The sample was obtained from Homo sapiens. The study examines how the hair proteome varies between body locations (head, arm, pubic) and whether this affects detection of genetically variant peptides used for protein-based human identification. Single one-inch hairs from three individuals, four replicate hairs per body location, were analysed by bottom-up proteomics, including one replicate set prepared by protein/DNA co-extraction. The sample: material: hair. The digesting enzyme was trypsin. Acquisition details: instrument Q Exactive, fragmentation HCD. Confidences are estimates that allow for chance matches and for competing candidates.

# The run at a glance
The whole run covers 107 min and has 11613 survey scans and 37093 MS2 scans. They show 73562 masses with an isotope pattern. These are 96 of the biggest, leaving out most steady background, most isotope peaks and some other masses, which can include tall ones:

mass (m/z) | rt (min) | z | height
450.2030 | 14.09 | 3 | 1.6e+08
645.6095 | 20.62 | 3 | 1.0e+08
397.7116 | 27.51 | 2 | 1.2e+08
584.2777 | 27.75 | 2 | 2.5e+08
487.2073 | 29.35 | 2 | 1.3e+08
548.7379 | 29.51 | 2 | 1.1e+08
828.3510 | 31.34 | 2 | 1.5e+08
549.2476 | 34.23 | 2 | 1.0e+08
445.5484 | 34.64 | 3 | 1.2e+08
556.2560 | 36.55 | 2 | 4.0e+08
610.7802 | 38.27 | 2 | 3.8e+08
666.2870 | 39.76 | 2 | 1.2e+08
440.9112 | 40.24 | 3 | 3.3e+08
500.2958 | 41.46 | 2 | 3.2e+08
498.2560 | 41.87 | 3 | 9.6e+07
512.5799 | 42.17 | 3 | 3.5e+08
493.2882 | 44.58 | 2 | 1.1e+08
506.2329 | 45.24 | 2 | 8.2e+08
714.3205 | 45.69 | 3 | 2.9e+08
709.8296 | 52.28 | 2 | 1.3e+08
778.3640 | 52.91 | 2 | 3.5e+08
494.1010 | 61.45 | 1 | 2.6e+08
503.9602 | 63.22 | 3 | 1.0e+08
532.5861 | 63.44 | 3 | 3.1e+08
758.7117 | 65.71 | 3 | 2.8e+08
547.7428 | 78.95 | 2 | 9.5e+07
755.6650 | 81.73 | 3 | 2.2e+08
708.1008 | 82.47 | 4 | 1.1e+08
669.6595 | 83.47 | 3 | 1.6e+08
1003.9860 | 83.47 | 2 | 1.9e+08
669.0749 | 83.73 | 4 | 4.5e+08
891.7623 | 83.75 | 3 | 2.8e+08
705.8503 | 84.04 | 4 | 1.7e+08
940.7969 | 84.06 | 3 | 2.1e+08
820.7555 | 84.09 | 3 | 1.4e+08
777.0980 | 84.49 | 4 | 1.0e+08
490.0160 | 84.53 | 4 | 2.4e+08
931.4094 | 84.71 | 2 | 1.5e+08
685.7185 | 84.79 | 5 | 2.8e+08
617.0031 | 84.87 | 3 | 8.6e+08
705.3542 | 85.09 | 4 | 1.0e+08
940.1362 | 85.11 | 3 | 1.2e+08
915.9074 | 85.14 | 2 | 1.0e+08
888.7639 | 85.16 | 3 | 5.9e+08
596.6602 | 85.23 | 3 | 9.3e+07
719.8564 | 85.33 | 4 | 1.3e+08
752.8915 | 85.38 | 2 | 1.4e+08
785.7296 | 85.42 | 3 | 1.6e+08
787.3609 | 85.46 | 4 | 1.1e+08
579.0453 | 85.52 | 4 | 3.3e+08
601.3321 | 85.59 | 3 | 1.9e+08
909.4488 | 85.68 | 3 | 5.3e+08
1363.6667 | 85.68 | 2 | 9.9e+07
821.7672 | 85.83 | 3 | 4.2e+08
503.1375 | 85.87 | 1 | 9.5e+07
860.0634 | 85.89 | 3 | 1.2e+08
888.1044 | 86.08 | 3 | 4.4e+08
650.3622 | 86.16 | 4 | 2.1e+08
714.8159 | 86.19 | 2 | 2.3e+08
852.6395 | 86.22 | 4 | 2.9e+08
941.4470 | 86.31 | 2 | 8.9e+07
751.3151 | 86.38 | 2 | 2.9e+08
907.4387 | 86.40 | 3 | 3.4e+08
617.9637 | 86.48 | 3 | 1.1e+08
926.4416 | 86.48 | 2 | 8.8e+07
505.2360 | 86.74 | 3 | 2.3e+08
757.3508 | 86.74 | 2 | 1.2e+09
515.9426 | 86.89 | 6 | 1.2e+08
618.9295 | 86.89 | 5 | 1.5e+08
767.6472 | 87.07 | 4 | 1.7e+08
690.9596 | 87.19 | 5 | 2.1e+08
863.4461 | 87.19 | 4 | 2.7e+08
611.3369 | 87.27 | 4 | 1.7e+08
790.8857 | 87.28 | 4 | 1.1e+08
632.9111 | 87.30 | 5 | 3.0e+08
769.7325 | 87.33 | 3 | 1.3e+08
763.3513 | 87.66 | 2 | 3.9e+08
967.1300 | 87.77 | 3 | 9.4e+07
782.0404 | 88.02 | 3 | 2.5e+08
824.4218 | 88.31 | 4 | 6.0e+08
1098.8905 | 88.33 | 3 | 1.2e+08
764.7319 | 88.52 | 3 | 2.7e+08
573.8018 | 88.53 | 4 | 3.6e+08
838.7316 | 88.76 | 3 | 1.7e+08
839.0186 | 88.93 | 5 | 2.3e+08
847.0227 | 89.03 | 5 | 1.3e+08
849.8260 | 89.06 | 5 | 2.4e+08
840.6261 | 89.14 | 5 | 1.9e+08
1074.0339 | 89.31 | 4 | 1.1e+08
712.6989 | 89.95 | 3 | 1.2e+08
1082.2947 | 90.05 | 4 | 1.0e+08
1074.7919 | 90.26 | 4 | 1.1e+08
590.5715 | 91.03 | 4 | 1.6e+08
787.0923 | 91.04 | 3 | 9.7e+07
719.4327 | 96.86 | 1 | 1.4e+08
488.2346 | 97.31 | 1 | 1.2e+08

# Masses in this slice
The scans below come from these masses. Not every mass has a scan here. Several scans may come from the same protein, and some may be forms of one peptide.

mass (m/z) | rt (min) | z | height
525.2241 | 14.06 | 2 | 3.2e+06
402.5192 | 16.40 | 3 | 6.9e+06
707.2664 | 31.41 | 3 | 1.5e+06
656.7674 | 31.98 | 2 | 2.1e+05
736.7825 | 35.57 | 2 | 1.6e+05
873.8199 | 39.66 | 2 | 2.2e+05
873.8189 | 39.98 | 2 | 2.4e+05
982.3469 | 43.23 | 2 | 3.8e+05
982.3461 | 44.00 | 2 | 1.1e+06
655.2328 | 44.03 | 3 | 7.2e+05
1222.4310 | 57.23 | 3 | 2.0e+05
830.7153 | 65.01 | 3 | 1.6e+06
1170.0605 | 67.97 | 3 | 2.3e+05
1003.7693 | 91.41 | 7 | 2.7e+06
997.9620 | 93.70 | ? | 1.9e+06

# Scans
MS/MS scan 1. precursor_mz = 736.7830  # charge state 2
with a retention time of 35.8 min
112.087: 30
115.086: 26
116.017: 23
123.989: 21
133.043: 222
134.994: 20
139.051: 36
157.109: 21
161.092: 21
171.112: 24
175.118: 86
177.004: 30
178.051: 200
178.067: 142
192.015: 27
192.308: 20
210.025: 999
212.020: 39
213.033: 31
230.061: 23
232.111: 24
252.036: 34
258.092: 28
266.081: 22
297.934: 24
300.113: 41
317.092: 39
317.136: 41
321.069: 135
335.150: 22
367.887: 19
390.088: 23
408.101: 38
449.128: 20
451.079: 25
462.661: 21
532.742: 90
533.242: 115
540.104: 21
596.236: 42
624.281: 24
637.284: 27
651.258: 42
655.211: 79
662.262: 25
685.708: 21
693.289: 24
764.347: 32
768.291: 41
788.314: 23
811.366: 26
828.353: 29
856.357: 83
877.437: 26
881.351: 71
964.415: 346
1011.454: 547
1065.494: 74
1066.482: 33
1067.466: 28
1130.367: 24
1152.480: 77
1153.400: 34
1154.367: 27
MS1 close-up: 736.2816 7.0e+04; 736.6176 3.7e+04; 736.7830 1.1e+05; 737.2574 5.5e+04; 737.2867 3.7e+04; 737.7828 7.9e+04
Peptide call: C(cam)C(cam)STPVIC(cam)C(cam)C(cam)R (0.99)
From: Small cysteine and glycine repeat-containing protein 1 (SCYGR1, A0A286YEY9) (or a close relative)
Peak annotations:
112.087: 30 immonium R-NH3
115.086: 26 unassigned
116.017: 23 unassigned
123.989: 21 unassigned
133.043: 222 a1
134.994: 20 unassigned
139.051: 36 unassigned
157.109: 21 y1-H2O
161.092: 21 unassigned
171.112: 24 unassigned
175.118: 86 y1
177.004: 30 unassigned
178.051: 200 unassigned
178.067: 142 unassigned
192.015: 27 unassigned
192.308: 20 unassigned
210.025: 999 unassigned
212.020: 39 unassigned
213.033: 31 unassigned
230.061: 23 unassigned
232.111: 24 unassigned
252.036: 34 unassigned
258.092: 28 unassigned
266.081: 22 unassigned
297.934: 24 unassigned
300.113: 41 unassigned
317.092: 39 unassigned
317.136: 41 unassigned
321.069: 135 b2
335.150: 22 y2
367.887: 19 unassigned
390.088: 23 b3-H2O
408.101: 38 b3
449.128: 20 unassigned
451.079: 25 unassigned
462.661: 21 unassigned
532.742: 90 unassigned
533.242: 115 y8++
540.104: 21 unassigned
596.236: 42 unassigned
624.281: 24 unassigned
637.284: 27 unassigned
651.258: 42 unassigned
655.211: 79 y4
662.262: 25 unassigned
685.708: 21 unassigned
693.289: 24 unassigned
764.347: 32 unassigned
768.291: 41 y5
788.314: 23 unassigned
811.366: 26 unassigned
828.353: 29 unassigned
856.357: 83 unassigned
877.437: 26 unassigned
881.351: 71 unassigned
964.415: 346 y7
1011.454: 547 unassigned
1065.494: 74 unassigned
1066.482: 33 unassigned
1067.466: 28 unassigned
1130.367: 24 unassigned
1152.480: 77 unassigned
1153.400: 34 unassigned
1154.367: 27 unassigned

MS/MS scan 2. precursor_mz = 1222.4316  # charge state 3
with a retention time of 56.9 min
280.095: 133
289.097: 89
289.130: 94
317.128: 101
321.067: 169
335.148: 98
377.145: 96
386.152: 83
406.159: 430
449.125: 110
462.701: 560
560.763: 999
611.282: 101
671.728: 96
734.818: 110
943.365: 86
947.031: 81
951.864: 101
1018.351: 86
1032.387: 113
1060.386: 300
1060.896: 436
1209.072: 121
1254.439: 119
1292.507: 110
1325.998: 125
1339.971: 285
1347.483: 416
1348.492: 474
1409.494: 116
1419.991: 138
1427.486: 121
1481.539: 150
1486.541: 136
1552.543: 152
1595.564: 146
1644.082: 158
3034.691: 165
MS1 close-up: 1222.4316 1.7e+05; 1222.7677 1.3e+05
Peptide call: VGC(cam)C(cam)SSC(cam)C(cam)PC(cam)C(cam)RGC(cam)C(cam)GGC(cam)C(cam)STPVIC(cam)C(cam)C(cam)RR as its M+2 isotope (0.90)
From: Small cysteine and glycine repeat-containing protein 1 (SCYGR1, A0A286YEY9) (or a close relative)
Peak annotations:
280.095: 133 unassigned
289.097: 89 unassigned
289.130: 94 a3
317.128: 101 b3
321.067: 169 unassigned
335.148: 98 unassigned
377.145: 96 unassigned
386.152: 83 unassigned
406.159: 430 y5++
449.125: 110 unassigned
462.701: 560 y6++
560.763: 999 y8++
611.282: 101 y9++
671.728: 96 unassigned
734.818: 110 y11++
943.365: 86 y15-NH3++
947.031: 81 unassigned
951.864: 101 y15++
1018.351: 86 unassigned
1032.387: 113 unassigned
1060.386: 300 y17++
1060.896: 436 y17++ iso1
1209.072: 121 unassigned
1254.439: 119 unassigned
1292.507: 110 unassigned
1325.998: 125 unassigned
1339.971: 285 unassigned
1347.483: 416 unassigned
1348.492: 474 unassigned
1409.494: 116 unassigned
1419.991: 138 unassigned
1427.486: 121 unassigned
1481.539: 150 unassigned
1486.541: 136 unassigned
1552.543: 152 unassigned
1595.564: 146 unassigned
1644.082: 158 unassigned
3034.691: 165 unassigned

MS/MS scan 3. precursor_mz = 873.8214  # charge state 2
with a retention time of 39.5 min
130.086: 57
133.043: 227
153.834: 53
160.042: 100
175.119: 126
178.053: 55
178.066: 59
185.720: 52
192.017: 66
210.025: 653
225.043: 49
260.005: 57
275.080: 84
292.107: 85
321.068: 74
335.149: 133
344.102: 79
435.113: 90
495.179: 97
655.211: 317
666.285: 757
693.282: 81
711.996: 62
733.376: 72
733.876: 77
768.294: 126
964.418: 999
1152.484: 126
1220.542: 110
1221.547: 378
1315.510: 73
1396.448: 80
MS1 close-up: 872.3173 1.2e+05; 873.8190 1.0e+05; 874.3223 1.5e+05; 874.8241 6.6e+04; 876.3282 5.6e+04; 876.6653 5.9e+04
Compared with scan 1, this peptide measures about 274.08 Da heavier. Shared peaks include that scan's y1, y2, y4, y5 and y7.
Peptide call: C(cam)GGC(cam)C(cam)STPVIC(cam)C(cam)C(cam)R (0.99)
From: Small cysteine and glycine repeat-containing protein 1 (SCYGR1, A0A286YEY9) (or a close relative)
Peak annotations:
130.086: 57 unassigned
133.043: 227 a1
153.834: 53 unassigned
160.042: 100 unassigned
175.119: 126 y1
178.053: 55 unassigned
178.066: 59 unassigned
185.720: 52 unassigned
192.017: 66 unassigned
210.025: 653 unassigned
225.043: 49 unassigned
260.005: 57 unassigned
275.080: 84 b3
292.107: 85 unassigned
321.068: 74 int(C(cam)C(cam))
335.149: 133 y2
344.102: 79 unassigned
435.113: 90 b4
495.179: 97 y3
655.211: 317 y4
666.285: 757 unassigned
693.282: 81 unassigned
711.996: 62 unassigned
733.376: 72 unassigned
733.876: 77 unassigned
768.294: 126 y5
964.418: 999 y7
1152.484: 126 y9
1220.542: 110 unassigned
1221.547: 378 unassigned
1315.510: 73 unassigned
1396.448: 80 unassigned

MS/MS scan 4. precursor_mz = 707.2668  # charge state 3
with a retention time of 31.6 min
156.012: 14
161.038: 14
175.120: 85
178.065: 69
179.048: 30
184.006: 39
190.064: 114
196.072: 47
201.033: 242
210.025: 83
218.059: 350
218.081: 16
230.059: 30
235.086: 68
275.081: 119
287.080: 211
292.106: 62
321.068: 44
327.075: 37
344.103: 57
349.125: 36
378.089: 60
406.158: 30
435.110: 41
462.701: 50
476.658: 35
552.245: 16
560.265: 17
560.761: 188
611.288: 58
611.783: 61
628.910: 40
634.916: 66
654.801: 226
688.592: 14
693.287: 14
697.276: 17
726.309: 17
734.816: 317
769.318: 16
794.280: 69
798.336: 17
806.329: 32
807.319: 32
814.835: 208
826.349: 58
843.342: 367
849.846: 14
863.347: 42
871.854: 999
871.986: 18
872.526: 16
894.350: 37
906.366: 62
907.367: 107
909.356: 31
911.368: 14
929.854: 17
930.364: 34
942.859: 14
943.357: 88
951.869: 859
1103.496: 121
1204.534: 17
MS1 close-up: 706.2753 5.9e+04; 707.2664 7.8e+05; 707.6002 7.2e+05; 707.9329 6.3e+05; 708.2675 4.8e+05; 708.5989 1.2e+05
Peptide call: GC(cam)C(cam)GGC(cam)C(cam)STPVIC(cam)C(cam)C(cam)RR (0.99)
From: Small cysteine and glycine repeat-containing protein 1 (SCYGR1, A0A286YEY9) (or a close relative)
Peak annotations:
156.012: 14 unassigned
161.038: 14 unassigned
175.120: 85 y1
178.065: 69 unassigned
179.048: 30 unassigned
184.006: 39 unassigned
190.064: 114 a2
196.072: 47 unassigned
201.033: 242 unassigned
210.025: 83 unassigned
218.059: 350 b2
218.081: 16 unassigned
230.059: 30 unassigned
235.086: 68 unassigned
275.081: 119 int(C(cam)GG)
287.080: 211 unassigned
292.106: 62 unassigned
321.068: 44 int(C(cam)C(cam))
327.075: 37 unassigned
344.103: 57 unassigned
349.125: 36 unassigned
378.089: 60 b3
406.158: 30 y5++
435.110: 41 b4
462.701: 50 y6++
476.658: 35 unassigned
552.245: 16 y8-NH3++
560.265: 17 unassigned
560.761: 188 y8++
611.288: 58 y9++
611.783: 61 unassigned
628.910: 40 unassigned
634.916: 66 y15+++
654.801: 226 y10++
688.592: 14 unassigned
693.287: 14 unassigned
697.276: 17 unassigned
726.309: 17 y11-NH3++
734.816: 317 y11++
769.318: 16 unassigned
794.280: 69 y5-NH3
798.336: 17 unassigned
806.329: 32 unassigned
807.319: 32 unassigned
814.835: 208 y12++
826.349: 58 unassigned
843.342: 367 y13++
849.846: 14 unassigned
863.347: 42 y14-NH3++
871.854: 999 y14++
871.986: 18 unassigned
872.526: 16 unassigned
894.350: 37 unassigned
906.366: 62 unassigned
907.367: 107 y6-NH3
909.356: 31 unassigned
911.368: 14 unassigned
929.854: 17 unassigned
930.364: 34 unassigned
942.859: 14 y15-H2O++
943.357: 88 y15-NH3++
951.869: 859 y15++
1103.496: 121 y8-NH3
1204.534: 17 y9-NH3

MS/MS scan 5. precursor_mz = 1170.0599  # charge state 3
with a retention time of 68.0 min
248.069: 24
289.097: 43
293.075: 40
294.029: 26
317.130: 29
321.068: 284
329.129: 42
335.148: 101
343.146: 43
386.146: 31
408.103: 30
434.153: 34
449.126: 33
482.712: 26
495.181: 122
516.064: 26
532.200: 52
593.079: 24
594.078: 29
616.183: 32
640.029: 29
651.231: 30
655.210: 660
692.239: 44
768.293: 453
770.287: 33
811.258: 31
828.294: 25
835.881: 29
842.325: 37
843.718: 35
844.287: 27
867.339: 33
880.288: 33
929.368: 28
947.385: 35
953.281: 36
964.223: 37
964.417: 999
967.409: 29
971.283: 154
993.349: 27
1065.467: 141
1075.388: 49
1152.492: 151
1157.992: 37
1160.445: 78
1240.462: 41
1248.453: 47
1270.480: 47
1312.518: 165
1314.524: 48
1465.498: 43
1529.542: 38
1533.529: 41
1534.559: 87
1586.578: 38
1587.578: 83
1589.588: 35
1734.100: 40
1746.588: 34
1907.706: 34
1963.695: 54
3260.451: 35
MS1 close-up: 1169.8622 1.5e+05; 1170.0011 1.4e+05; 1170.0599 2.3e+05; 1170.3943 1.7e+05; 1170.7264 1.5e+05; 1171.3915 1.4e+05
Peptide call: VGC(cam)C(cam)SSC(cam)C(cam)PC(cam)C(cam)RGC(cam)C(cam)GGC(cam)C(cam)STPVIC(cam)C(cam)C(cam)R as its M+1 isotope (0.99)
From: Small cysteine and glycine repeat-containing protein 1 (SCYGR1, A0A286YEY9) (or a close relative)
Peak annotations:
248.069: 24 int(C(cam)S)
289.097: 43 unassigned
293.075: 40 int(C(cam)C(cam)-CO)
294.029: 26 unassigned
317.130: 29 b3
321.068: 284 int(C(cam)C(cam))
329.129: 42 unassigned
335.148: 101 y2
343.146: 43 unassigned
386.146: 31 unassigned
408.103: 30 int(C(cam)C(cam)S)
434.153: 34 int(IC(cam)C(cam))
449.126: 33 unassigned
482.712: 26 y7++
495.181: 122 y3
516.064: 26 unassigned
532.200: 52 unassigned
593.079: 24 unassigned
594.078: 29 unassigned
616.183: 32 unassigned
640.029: 29 unassigned
651.231: 30 b6
655.210: 660 y4
692.239: 44 unassigned
768.293: 453 y5
770.287: 33 unassigned
811.258: 31 b7
828.294: 25 unassigned
835.881: 29 unassigned
842.325: 37 unassigned
843.718: 35 unassigned
844.287: 27 unassigned
867.339: 33 unassigned
880.288: 33 unassigned
929.368: 28 unassigned
947.385: 35 y7-NH3
953.281: 36 b8-H2O
964.223: 37 unassigned
964.417: 999 y7
967.409: 29 unassigned
971.283: 154 b8
993.349: 27 unassigned
1065.467: 141 y8
1075.388: 49 unassigned
1152.492: 151 y9
1157.992: 37 unassigned
1160.445: 78 unassigned
1240.462: 41 unassigned
1248.453: 47 unassigned
1270.480: 47 unassigned
1312.518: 165 y10
1314.524: 48 unassigned
1465.498: 43 unassigned
1529.542: 38 unassigned
1533.529: 41 unassigned
1534.559: 87 unassigned
1586.578: 38 y13
1587.578: 83 y13 iso1
1589.588: 35 unassigned
1734.100: 40 unassigned
1746.588: 34 unassigned
1907.706: 34 unassigned
1963.695: 54 y16
3260.451: 35 unassigned

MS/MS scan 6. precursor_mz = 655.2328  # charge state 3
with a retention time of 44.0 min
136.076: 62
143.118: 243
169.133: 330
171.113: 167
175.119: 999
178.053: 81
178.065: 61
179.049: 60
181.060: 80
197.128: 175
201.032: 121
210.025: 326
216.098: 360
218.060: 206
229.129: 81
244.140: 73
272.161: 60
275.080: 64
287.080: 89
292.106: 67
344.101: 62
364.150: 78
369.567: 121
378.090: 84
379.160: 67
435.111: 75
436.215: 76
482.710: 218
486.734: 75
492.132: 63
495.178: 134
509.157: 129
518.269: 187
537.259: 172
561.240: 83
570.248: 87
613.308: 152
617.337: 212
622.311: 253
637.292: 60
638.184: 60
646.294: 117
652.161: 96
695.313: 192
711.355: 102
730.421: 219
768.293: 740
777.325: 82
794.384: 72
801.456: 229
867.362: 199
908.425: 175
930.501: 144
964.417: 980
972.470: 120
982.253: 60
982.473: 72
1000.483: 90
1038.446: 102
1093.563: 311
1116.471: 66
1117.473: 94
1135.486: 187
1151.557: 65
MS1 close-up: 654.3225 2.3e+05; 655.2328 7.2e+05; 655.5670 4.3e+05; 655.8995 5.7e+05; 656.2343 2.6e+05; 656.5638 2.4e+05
Relative to scan 4, the neutral mass is about 156.10 Da lighter. Recurring here: scan 4's b2, b3, b4 and y1. Moved by the same mass, divided by the ion's charge: that scan's y8++ to 482.71 (y7++ here).
Peptide call: GC(cam)C(cam)GGC(cam)C(cam)STPVIC(cam)C(cam)C(cam)R (0.99)
From: Small cysteine and glycine repeat-containing protein 1 (SCYGR1, A0A286YEY9) (or a close relative)
Peak annotations:
136.076: 62 unassigned
143.118: 243 unassigned
169.133: 330 unassigned
171.113: 167 unassigned
175.119: 999 y1
178.053: 81 unassigned
178.065: 61 unassigned
179.049: 60 unassigned
181.060: 80 unassigned
197.128: 175 unassigned
201.032: 121 unassigned
210.025: 326 unassigned
216.098: 360 unassigned
218.060: 206 b2
229.129: 81 unassigned
244.140: 73 unassigned
272.161: 60 unassigned
275.080: 64 int(C(cam)GG)
287.080: 89 unassigned
292.106: 67 unassigned
344.101: 62 unassigned
364.150: 78 unassigned
369.567: 121 unassigned
378.090: 84 b3
379.160: 67 unassigned
435.111: 75 b4
436.215: 76 unassigned
482.710: 218 y7++
486.734: 75 unassigned
492.132: 63 b5
495.178: 134 y3
509.157: 129 unassigned
518.269: 187 unassigned
537.259: 172 unassigned
561.240: 83 unassigned
570.248: 87 unassigned
613.308: 152 unassigned
617.337: 212 unassigned
622.311: 253 unassigned
637.292: 60 unassigned
638.184: 60 y4-NH3
646.294: 117 unassigned
652.161: 96 b6
695.313: 192 unassigned
711.355: 102 unassigned
730.421: 219 unassigned
768.293: 740 y5
777.325: 82 unassigned
794.384: 72 unassigned
801.456: 229 unassigned
867.362: 199 y6
908.425: 175 unassigned
930.501: 144 unassigned
964.417: 980 y7
972.470: 120 unassigned
982.253: 60 b9-H2O
982.473: 72 unassigned
1000.483: 90 unassigned
1038.446: 102 unassigned
1093.563: 311 unassigned
1116.471: 66 unassigned
1117.473: 94 unassigned
1135.486: 187 unassigned
1151.557: 65 unassigned

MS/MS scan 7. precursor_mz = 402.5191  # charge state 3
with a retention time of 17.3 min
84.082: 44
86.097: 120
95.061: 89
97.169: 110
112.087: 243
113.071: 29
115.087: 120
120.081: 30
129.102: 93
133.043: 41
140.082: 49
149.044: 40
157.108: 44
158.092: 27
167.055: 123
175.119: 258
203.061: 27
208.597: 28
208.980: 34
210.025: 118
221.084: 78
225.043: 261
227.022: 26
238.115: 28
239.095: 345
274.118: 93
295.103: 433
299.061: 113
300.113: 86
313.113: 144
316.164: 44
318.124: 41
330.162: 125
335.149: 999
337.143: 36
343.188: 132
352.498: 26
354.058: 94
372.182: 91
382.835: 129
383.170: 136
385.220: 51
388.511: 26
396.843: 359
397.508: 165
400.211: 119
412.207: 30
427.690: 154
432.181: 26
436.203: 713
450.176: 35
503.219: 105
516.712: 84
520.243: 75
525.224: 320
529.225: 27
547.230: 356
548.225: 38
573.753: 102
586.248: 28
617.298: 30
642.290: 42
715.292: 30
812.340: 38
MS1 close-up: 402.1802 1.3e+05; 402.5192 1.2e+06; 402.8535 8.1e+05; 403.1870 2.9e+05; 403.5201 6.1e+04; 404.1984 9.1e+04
Peptide call: RWC(cam)RPDC(cam)R (0.99)
From: Keratin-associated protein 1-1 (KRTAP1-1, Q07627) (or a close relative)
Peak annotations:
84.082: 44 unassigned
86.097: 120 unassigned
95.061: 89 unassigned
97.169: 110 unassigned
112.087: 243 immonium R-NH3
113.071: 29 unassigned
115.087: 120 unassigned
120.081: 30 unassigned
129.102: 93 unassigned
133.043: 41 immonium C(cam)
140.082: 49 unassigned
149.044: 40 unassigned
157.108: 44 y1-H2O
158.092: 27 y1-NH3
167.055: 123 unassigned
175.119: 258 y1
203.061: 27 unassigned
208.597: 28 unassigned
208.980: 34 unassigned
210.025: 118 unassigned
221.084: 78 unassigned
225.043: 261 unassigned
227.022: 26 unassigned
238.115: 28 unassigned
239.095: 345 unassigned
274.118: 93 y4++
295.103: 433 unassigned
299.061: 113 unassigned
300.113: 86 unassigned
313.113: 144 unassigned
316.164: 44 unassigned
318.124: 41 y2-NH3
330.162: 125 b4++
335.149: 999 y2
337.143: 36 unassigned
343.188: 132 b2
352.498: 26 unassigned
354.058: 94 unassigned
372.182: 91 unassigned
382.835: 129 unassigned
383.170: 136 unassigned
385.220: 51 unassigned
388.511: 26 unassigned
396.843: 359 precursor-NH3+++
397.508: 165 unassigned
400.211: 119 unassigned
412.207: 30 unassigned
427.690: 154 b6-NH3++
432.181: 26 y6++
436.203: 713 b6++
450.176: 35 y3
503.219: 105 b3
516.712: 84 y7-NH3++
520.243: 75 unassigned
525.224: 320 y7++
529.225: 27 unassigned
547.230: 356 y4
548.225: 38 unassigned
573.753: 102 unassigned
586.248: 28 unassigned
617.298: 30 unassigned
642.290: 42 b4-NH3
715.292: 30 unassigned
812.340: 38 unassigned

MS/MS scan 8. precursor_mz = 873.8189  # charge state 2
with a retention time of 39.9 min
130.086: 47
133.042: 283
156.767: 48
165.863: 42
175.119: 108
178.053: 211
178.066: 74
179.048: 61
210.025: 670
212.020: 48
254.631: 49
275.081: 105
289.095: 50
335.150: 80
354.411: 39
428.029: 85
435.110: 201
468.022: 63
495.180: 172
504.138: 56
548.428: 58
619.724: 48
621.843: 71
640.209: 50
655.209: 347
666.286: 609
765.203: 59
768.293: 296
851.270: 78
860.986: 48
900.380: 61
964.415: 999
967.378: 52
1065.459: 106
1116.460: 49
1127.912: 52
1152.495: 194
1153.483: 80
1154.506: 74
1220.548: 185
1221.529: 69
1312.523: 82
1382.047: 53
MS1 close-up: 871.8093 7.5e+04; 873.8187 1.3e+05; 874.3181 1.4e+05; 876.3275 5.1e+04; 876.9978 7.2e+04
Same precursor as scan 3 and at about the same time. Recurring here: that scan's b4, y1, y2, y3, y4, y5, y7 and y9.
Peptide call: C(cam)GGC(cam)C(cam)STPVIC(cam)C(cam)C(cam)R (0.99)
From: Small cysteine and glycine repeat-containing protein 1 (SCYGR1, A0A286YEY9) (or a close relative)
Peak annotations:
130.086: 47 unassigned
133.042: 283 a1
156.767: 48 unassigned
165.863: 42 unassigned
175.119: 108 y1
178.053: 211 unassigned
178.066: 74 unassigned
179.048: 61 unassigned
210.025: 670 unassigned
212.020: 48 unassigned
254.631: 49 unassigned
275.081: 105 b3
289.095: 50 unassigned
335.150: 80 y2
354.411: 39 unassigned
428.029: 85 unassigned
435.110: 201 b4
468.022: 63 unassigned
495.180: 172 y3
504.138: 56 unassigned
548.428: 58 unassigned
619.724: 48 unassigned
621.843: 71 unassigned
640.209: 50 unassigned
655.209: 347 y4
666.286: 609 unassigned
765.203: 59 b7-H2O
768.293: 296 y5
851.270: 78 unassigned
860.986: 48 unassigned
900.380: 61 unassigned
964.415: 999 y7
967.378: 52 unassigned
1065.459: 106 y8
1116.460: 49 unassigned
1127.912: 52 unassigned
1152.495: 194 y9
1153.483: 80 unassigned
1154.506: 74 unassigned
1220.548: 185 unassigned
1221.529: 69 unassigned
1312.523: 82 y10
1382.047: 53 unassigned

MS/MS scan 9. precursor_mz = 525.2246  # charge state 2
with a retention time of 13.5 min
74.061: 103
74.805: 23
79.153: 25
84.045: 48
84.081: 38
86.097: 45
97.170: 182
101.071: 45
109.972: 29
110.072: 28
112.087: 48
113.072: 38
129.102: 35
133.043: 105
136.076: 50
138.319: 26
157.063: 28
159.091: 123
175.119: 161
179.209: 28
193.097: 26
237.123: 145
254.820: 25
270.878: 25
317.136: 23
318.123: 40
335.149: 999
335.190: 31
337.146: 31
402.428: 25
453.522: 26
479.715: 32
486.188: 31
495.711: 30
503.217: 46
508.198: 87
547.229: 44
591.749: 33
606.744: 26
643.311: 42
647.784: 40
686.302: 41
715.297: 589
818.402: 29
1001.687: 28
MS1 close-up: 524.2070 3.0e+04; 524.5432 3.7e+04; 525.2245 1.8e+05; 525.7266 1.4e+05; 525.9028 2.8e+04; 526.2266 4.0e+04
Relative to scan 7, this peptide measures about 156.10 Da lighter. Shared peaks include that scan's y1, y2 and y4.
Peptide call: WC(cam)RPDC(cam)R (0.85)
From: Keratin-associated protein 1-1 (KRTAP1-1, Q07627) (or a close relative)
Peak annotations:
74.061: 103 unassigned
74.805: 23 unassigned
79.153: 25 unassigned
84.045: 48 unassigned
84.081: 38 unassigned
86.097: 45 unassigned
97.170: 182 unassigned
101.071: 45 unassigned
109.972: 29 unassigned
110.072: 28 unassigned
112.087: 48 immonium R-NH3
113.072: 38 unassigned
129.102: 35 unassigned
133.043: 105 immonium C(cam)
136.076: 50 unassigned
138.319: 26 unassigned
157.063: 28 unassigned
159.091: 123 immonium W
175.119: 161 y1
179.209: 28 unassigned
193.097: 26 unassigned
237.123: 145 unassigned
254.820: 25 unassigned
270.878: 25 unassigned
317.136: 23 unassigned
318.123: 40 y2-NH3
335.149: 999 y2
335.190: 31 unassigned
337.146: 31 unassigned
402.428: 25 unassigned
453.522: 26 unassigned
479.715: 32 unassigned
486.188: 31 b3-NH3
495.711: 30 unassigned
503.217: 46 b3
508.198: 87 unassigned
547.229: 44 y4
591.749: 33 unassigned
606.744: 26 unassigned
643.311: 42 unassigned
647.784: 40 unassigned
686.302: 41 y5-NH3
715.297: 589 b5
818.402: 29 unassigned
1001.687: 28 unassigned

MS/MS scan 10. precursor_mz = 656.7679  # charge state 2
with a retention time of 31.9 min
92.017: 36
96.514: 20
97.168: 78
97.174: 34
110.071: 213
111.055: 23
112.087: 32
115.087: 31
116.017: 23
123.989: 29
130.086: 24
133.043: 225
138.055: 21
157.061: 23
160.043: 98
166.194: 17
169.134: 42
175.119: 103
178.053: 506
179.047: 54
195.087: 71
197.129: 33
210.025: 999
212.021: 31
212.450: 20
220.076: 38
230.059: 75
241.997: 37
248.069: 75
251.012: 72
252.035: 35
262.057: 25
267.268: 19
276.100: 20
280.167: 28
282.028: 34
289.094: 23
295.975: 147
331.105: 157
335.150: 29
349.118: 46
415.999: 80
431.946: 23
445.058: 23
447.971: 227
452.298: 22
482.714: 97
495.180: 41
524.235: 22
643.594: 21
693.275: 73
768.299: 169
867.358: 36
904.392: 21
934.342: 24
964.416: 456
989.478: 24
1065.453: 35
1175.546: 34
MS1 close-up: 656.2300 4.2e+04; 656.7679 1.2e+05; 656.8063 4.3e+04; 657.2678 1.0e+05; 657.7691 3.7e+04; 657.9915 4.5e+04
Against scan 1, the neutral mass is about 160.03 Da lighter. The peaks in common include scan 1's y1, y2, y5 and y7. Shifted by that mass: scan 1's b3 to 248.07 (b2 here), y4 to 495.18 (y3 here).
Peptide call: C(cam)STPVIC(cam)C(cam)C(cam)R (0.99)
From: Small cysteine and glycine repeat-containing protein 1 (SCYGR1, A0A286YEY9) (or a close relative)
Peak annotations:
92.017: 36 unassigned
96.514: 20 unassigned
97.168: 78 unassigned
97.174: 34 unassigned
110.071: 213 unassigned
111.055: 23 unassigned
112.087: 32 immonium R-NH3
115.087: 31 unassigned
116.017: 23 unassigned
123.989: 29 unassigned
130.086: 24 unassigned
133.043: 225 a1
138.055: 21 unassigned
157.061: 23 unassigned
160.043: 98 unassigned
166.194: 17 unassigned
169.134: 42 unassigned
175.119: 103 y1
178.053: 506 unassigned
179.047: 54 unassigned
195.087: 71 unassigned
197.129: 33 unassigned
210.025: 999 unassigned
212.021: 31 unassigned
212.450: 20 unassigned
220.076: 38 a2
230.059: 75 b2-H2O
241.997: 37 unassigned
248.069: 75 b2
251.012: 72 unassigned
252.035: 35 unassigned
262.057: 25 unassigned
267.268: 19 unassigned
276.100: 20 unassigned
280.167: 28 unassigned
282.028: 34 unassigned
289.094: 23 unassigned
295.975: 147 unassigned
331.105: 157 b3-H2O
335.150: 29 y2
349.118: 46 b3
415.999: 80 unassigned
431.946: 23 unassigned
445.058: 23 unassigned
447.971: 227 unassigned
452.298: 22 unassigned
482.714: 97 y7++
495.180: 41 y3
524.235: 22 y8-H2O++
643.594: 21 unassigned
693.275: 73 unassigned
768.299: 169 y5
867.358: 36 y6
904.392: 21 unassigned
934.342: 24 unassigned
964.416: 456 y7
989.478: 24 unassigned
1065.453: 35 y8
1175.546: 34 unassigned

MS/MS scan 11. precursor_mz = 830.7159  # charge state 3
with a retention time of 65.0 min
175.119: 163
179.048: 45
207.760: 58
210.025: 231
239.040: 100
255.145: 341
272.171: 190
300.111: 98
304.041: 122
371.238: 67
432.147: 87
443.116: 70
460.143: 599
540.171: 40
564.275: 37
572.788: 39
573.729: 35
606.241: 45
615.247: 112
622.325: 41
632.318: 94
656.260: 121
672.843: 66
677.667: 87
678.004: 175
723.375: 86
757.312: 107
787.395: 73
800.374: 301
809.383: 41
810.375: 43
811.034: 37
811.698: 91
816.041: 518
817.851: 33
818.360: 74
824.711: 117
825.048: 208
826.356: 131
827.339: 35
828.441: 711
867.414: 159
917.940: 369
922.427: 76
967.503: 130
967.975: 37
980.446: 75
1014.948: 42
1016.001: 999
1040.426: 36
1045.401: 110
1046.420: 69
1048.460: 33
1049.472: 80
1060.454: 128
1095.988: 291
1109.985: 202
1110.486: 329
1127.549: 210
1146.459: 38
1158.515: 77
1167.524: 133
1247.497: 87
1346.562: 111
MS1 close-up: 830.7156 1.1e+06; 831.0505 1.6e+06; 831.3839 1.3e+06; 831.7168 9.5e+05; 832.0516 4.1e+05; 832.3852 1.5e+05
Peptide call: unassigned

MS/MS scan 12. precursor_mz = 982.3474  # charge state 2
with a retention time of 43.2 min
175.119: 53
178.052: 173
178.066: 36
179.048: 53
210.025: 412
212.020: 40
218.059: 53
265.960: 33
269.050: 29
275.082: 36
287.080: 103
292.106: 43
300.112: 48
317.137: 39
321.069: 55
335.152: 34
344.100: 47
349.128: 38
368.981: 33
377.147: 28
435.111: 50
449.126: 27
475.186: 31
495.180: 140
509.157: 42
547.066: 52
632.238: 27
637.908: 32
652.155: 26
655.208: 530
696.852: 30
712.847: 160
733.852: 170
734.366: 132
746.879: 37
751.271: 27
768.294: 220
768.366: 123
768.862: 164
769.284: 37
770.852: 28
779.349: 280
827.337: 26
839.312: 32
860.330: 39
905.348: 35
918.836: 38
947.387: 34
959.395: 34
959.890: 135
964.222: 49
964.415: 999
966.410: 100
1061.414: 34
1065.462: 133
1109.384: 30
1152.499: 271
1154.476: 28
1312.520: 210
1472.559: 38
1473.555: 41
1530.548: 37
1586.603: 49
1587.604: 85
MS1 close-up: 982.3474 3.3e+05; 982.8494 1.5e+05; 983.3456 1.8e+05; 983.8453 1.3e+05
Same neutral mass as scan 6, at another charge. The peaks in common include scan 6's b2, b4, y1, y3, y5 and y7.
Peptide call: GC(cam)C(cam)GGC(cam)C(cam)STPVIC(cam)C(cam)C(cam)R (0.99)
From: Small cysteine and glycine repeat-containing protein 1 (SCYGR1, A0A286YEY9) (or a close relative)
Peak annotations:
175.119: 53 y1
178.052: 173 unassigned
178.066: 36 unassigned
179.048: 53 unassigned
210.025: 412 unassigned
212.020: 40 unassigned
218.059: 53 b2
265.960: 33 unassigned
269.050: 29 unassigned
275.082: 36 int(C(cam)GG)
287.080: 103 unassigned
292.106: 43 unassigned
300.112: 48 unassigned
317.137: 39 y2-H2O
321.069: 55 int(C(cam)C(cam))
335.152: 34 y2
344.100: 47 unassigned
349.128: 38 unassigned
368.981: 33 unassigned
377.147: 28 unassigned
435.111: 50 b4
449.126: 27 unassigned
475.186: 31 unassigned
495.180: 140 y3
509.157: 42 unassigned
547.066: 52 unassigned
632.238: 27 unassigned
637.908: 32 unassigned
652.155: 26 unassigned
655.208: 530 y4
696.852: 30 unassigned
712.847: 160 unassigned
733.852: 170 unassigned
734.366: 132 unassigned
746.879: 37 unassigned
751.271: 27 y5-NH3
768.294: 220 y5
768.366: 123 unassigned
768.862: 164 unassigned
769.284: 37 unassigned
770.852: 28 unassigned
779.349: 280 unassigned
827.337: 26 unassigned
839.312: 32 unassigned
860.330: 39 unassigned
905.348: 35 unassigned
918.836: 38 unassigned
947.387: 34 y7-NH3
959.395: 34 unassigned
959.890: 135 unassigned
964.222: 49 unassigned
964.415: 999 y7
966.410: 100 unassigned
1061.414: 34 unassigned
1065.462: 133 y8
1109.384: 30 unassigned
1152.499: 271 y9
1154.476: 28 unassigned
1312.520: 210 y10
1472.559: 38 y11
1473.555: 41 y11 iso1
1530.548: 37 unassigned
1586.603: 49 y13
1587.604: 85 y13 iso1

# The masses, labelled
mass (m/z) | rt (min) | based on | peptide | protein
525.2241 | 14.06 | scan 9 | WC(cam)RPDC(cam)R | KRTAP1-1 (or a close relative)
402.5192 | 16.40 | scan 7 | RWC(cam)RPDC(cam)R | KRTAP1-1 (or a close relative)
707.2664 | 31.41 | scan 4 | GC(cam)C(cam)GGC(cam)C(cam)STPVIC(cam)C(cam)C(cam)RR | SCYGR1 (or a close relative)
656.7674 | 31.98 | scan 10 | C(cam)STPVIC(cam)C(cam)C(cam)R | SCYGR1 (or a close relative)
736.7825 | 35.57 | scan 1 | C(cam)C(cam)STPVIC(cam)C(cam)C(cam)R | SCYGR1 (or a close relative)
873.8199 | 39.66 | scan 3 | C(cam)GGC(cam)C(cam)STPVIC(cam)C(cam)C(cam)R | SCYGR1 (or a close relative)
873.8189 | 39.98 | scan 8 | C(cam)GGC(cam)C(cam)STPVIC(cam)C(cam)C(cam)R | SCYGR1 (or a close relative)
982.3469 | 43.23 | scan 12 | GC(cam)C(cam)GGC(cam)C(cam)STPVIC(cam)C(cam)C(cam)R | SCYGR1 (or a close relative)
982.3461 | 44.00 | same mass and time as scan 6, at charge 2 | GC(cam)C(cam)GGC(cam)C(cam)STPVIC(cam)C(cam)C(cam)R | SCYGR1 (or a close relative)
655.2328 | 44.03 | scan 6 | GC(cam)C(cam)GGC(cam)C(cam)STPVIC(cam)C(cam)C(cam)R | SCYGR1 (or a close relative)
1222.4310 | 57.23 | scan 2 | VGC(cam)C(cam)SSC(cam)C(cam)PC(cam)C(cam)RGC(cam)C(cam)GGC(cam)C(cam)STPVIC(cam)C(cam)C(cam)RR as its M+2 isotope | SCYGR1 (or a close relative)
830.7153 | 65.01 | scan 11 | no label | -
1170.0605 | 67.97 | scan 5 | VGC(cam)C(cam)SSC(cam)C(cam)PC(cam)C(cam)RGC(cam)C(cam)GGC(cam)C(cam)STPVIC(cam)C(cam)C(cam)R as its M+1 isotope | SCYGR1 (or a close relative)
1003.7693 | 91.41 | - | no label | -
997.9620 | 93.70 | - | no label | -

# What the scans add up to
- Scans 1, 2, 3, 4, 5, 6, 8, 10 and 12: 7 peptides of Small cysteine and glycine repeat-containing protein 1 (SCYGR1, A0A286YEY9). These scans cover residues 34-62 of its 88 residues. Each could also come from a close relative.
- Scans 7 and 9: 2 peptides of Keratin-associated protein 1-1 (KRTAP1-1, Q07627). These scans cover residues 117-124 of its 177 residues. Each could also come from a close relative.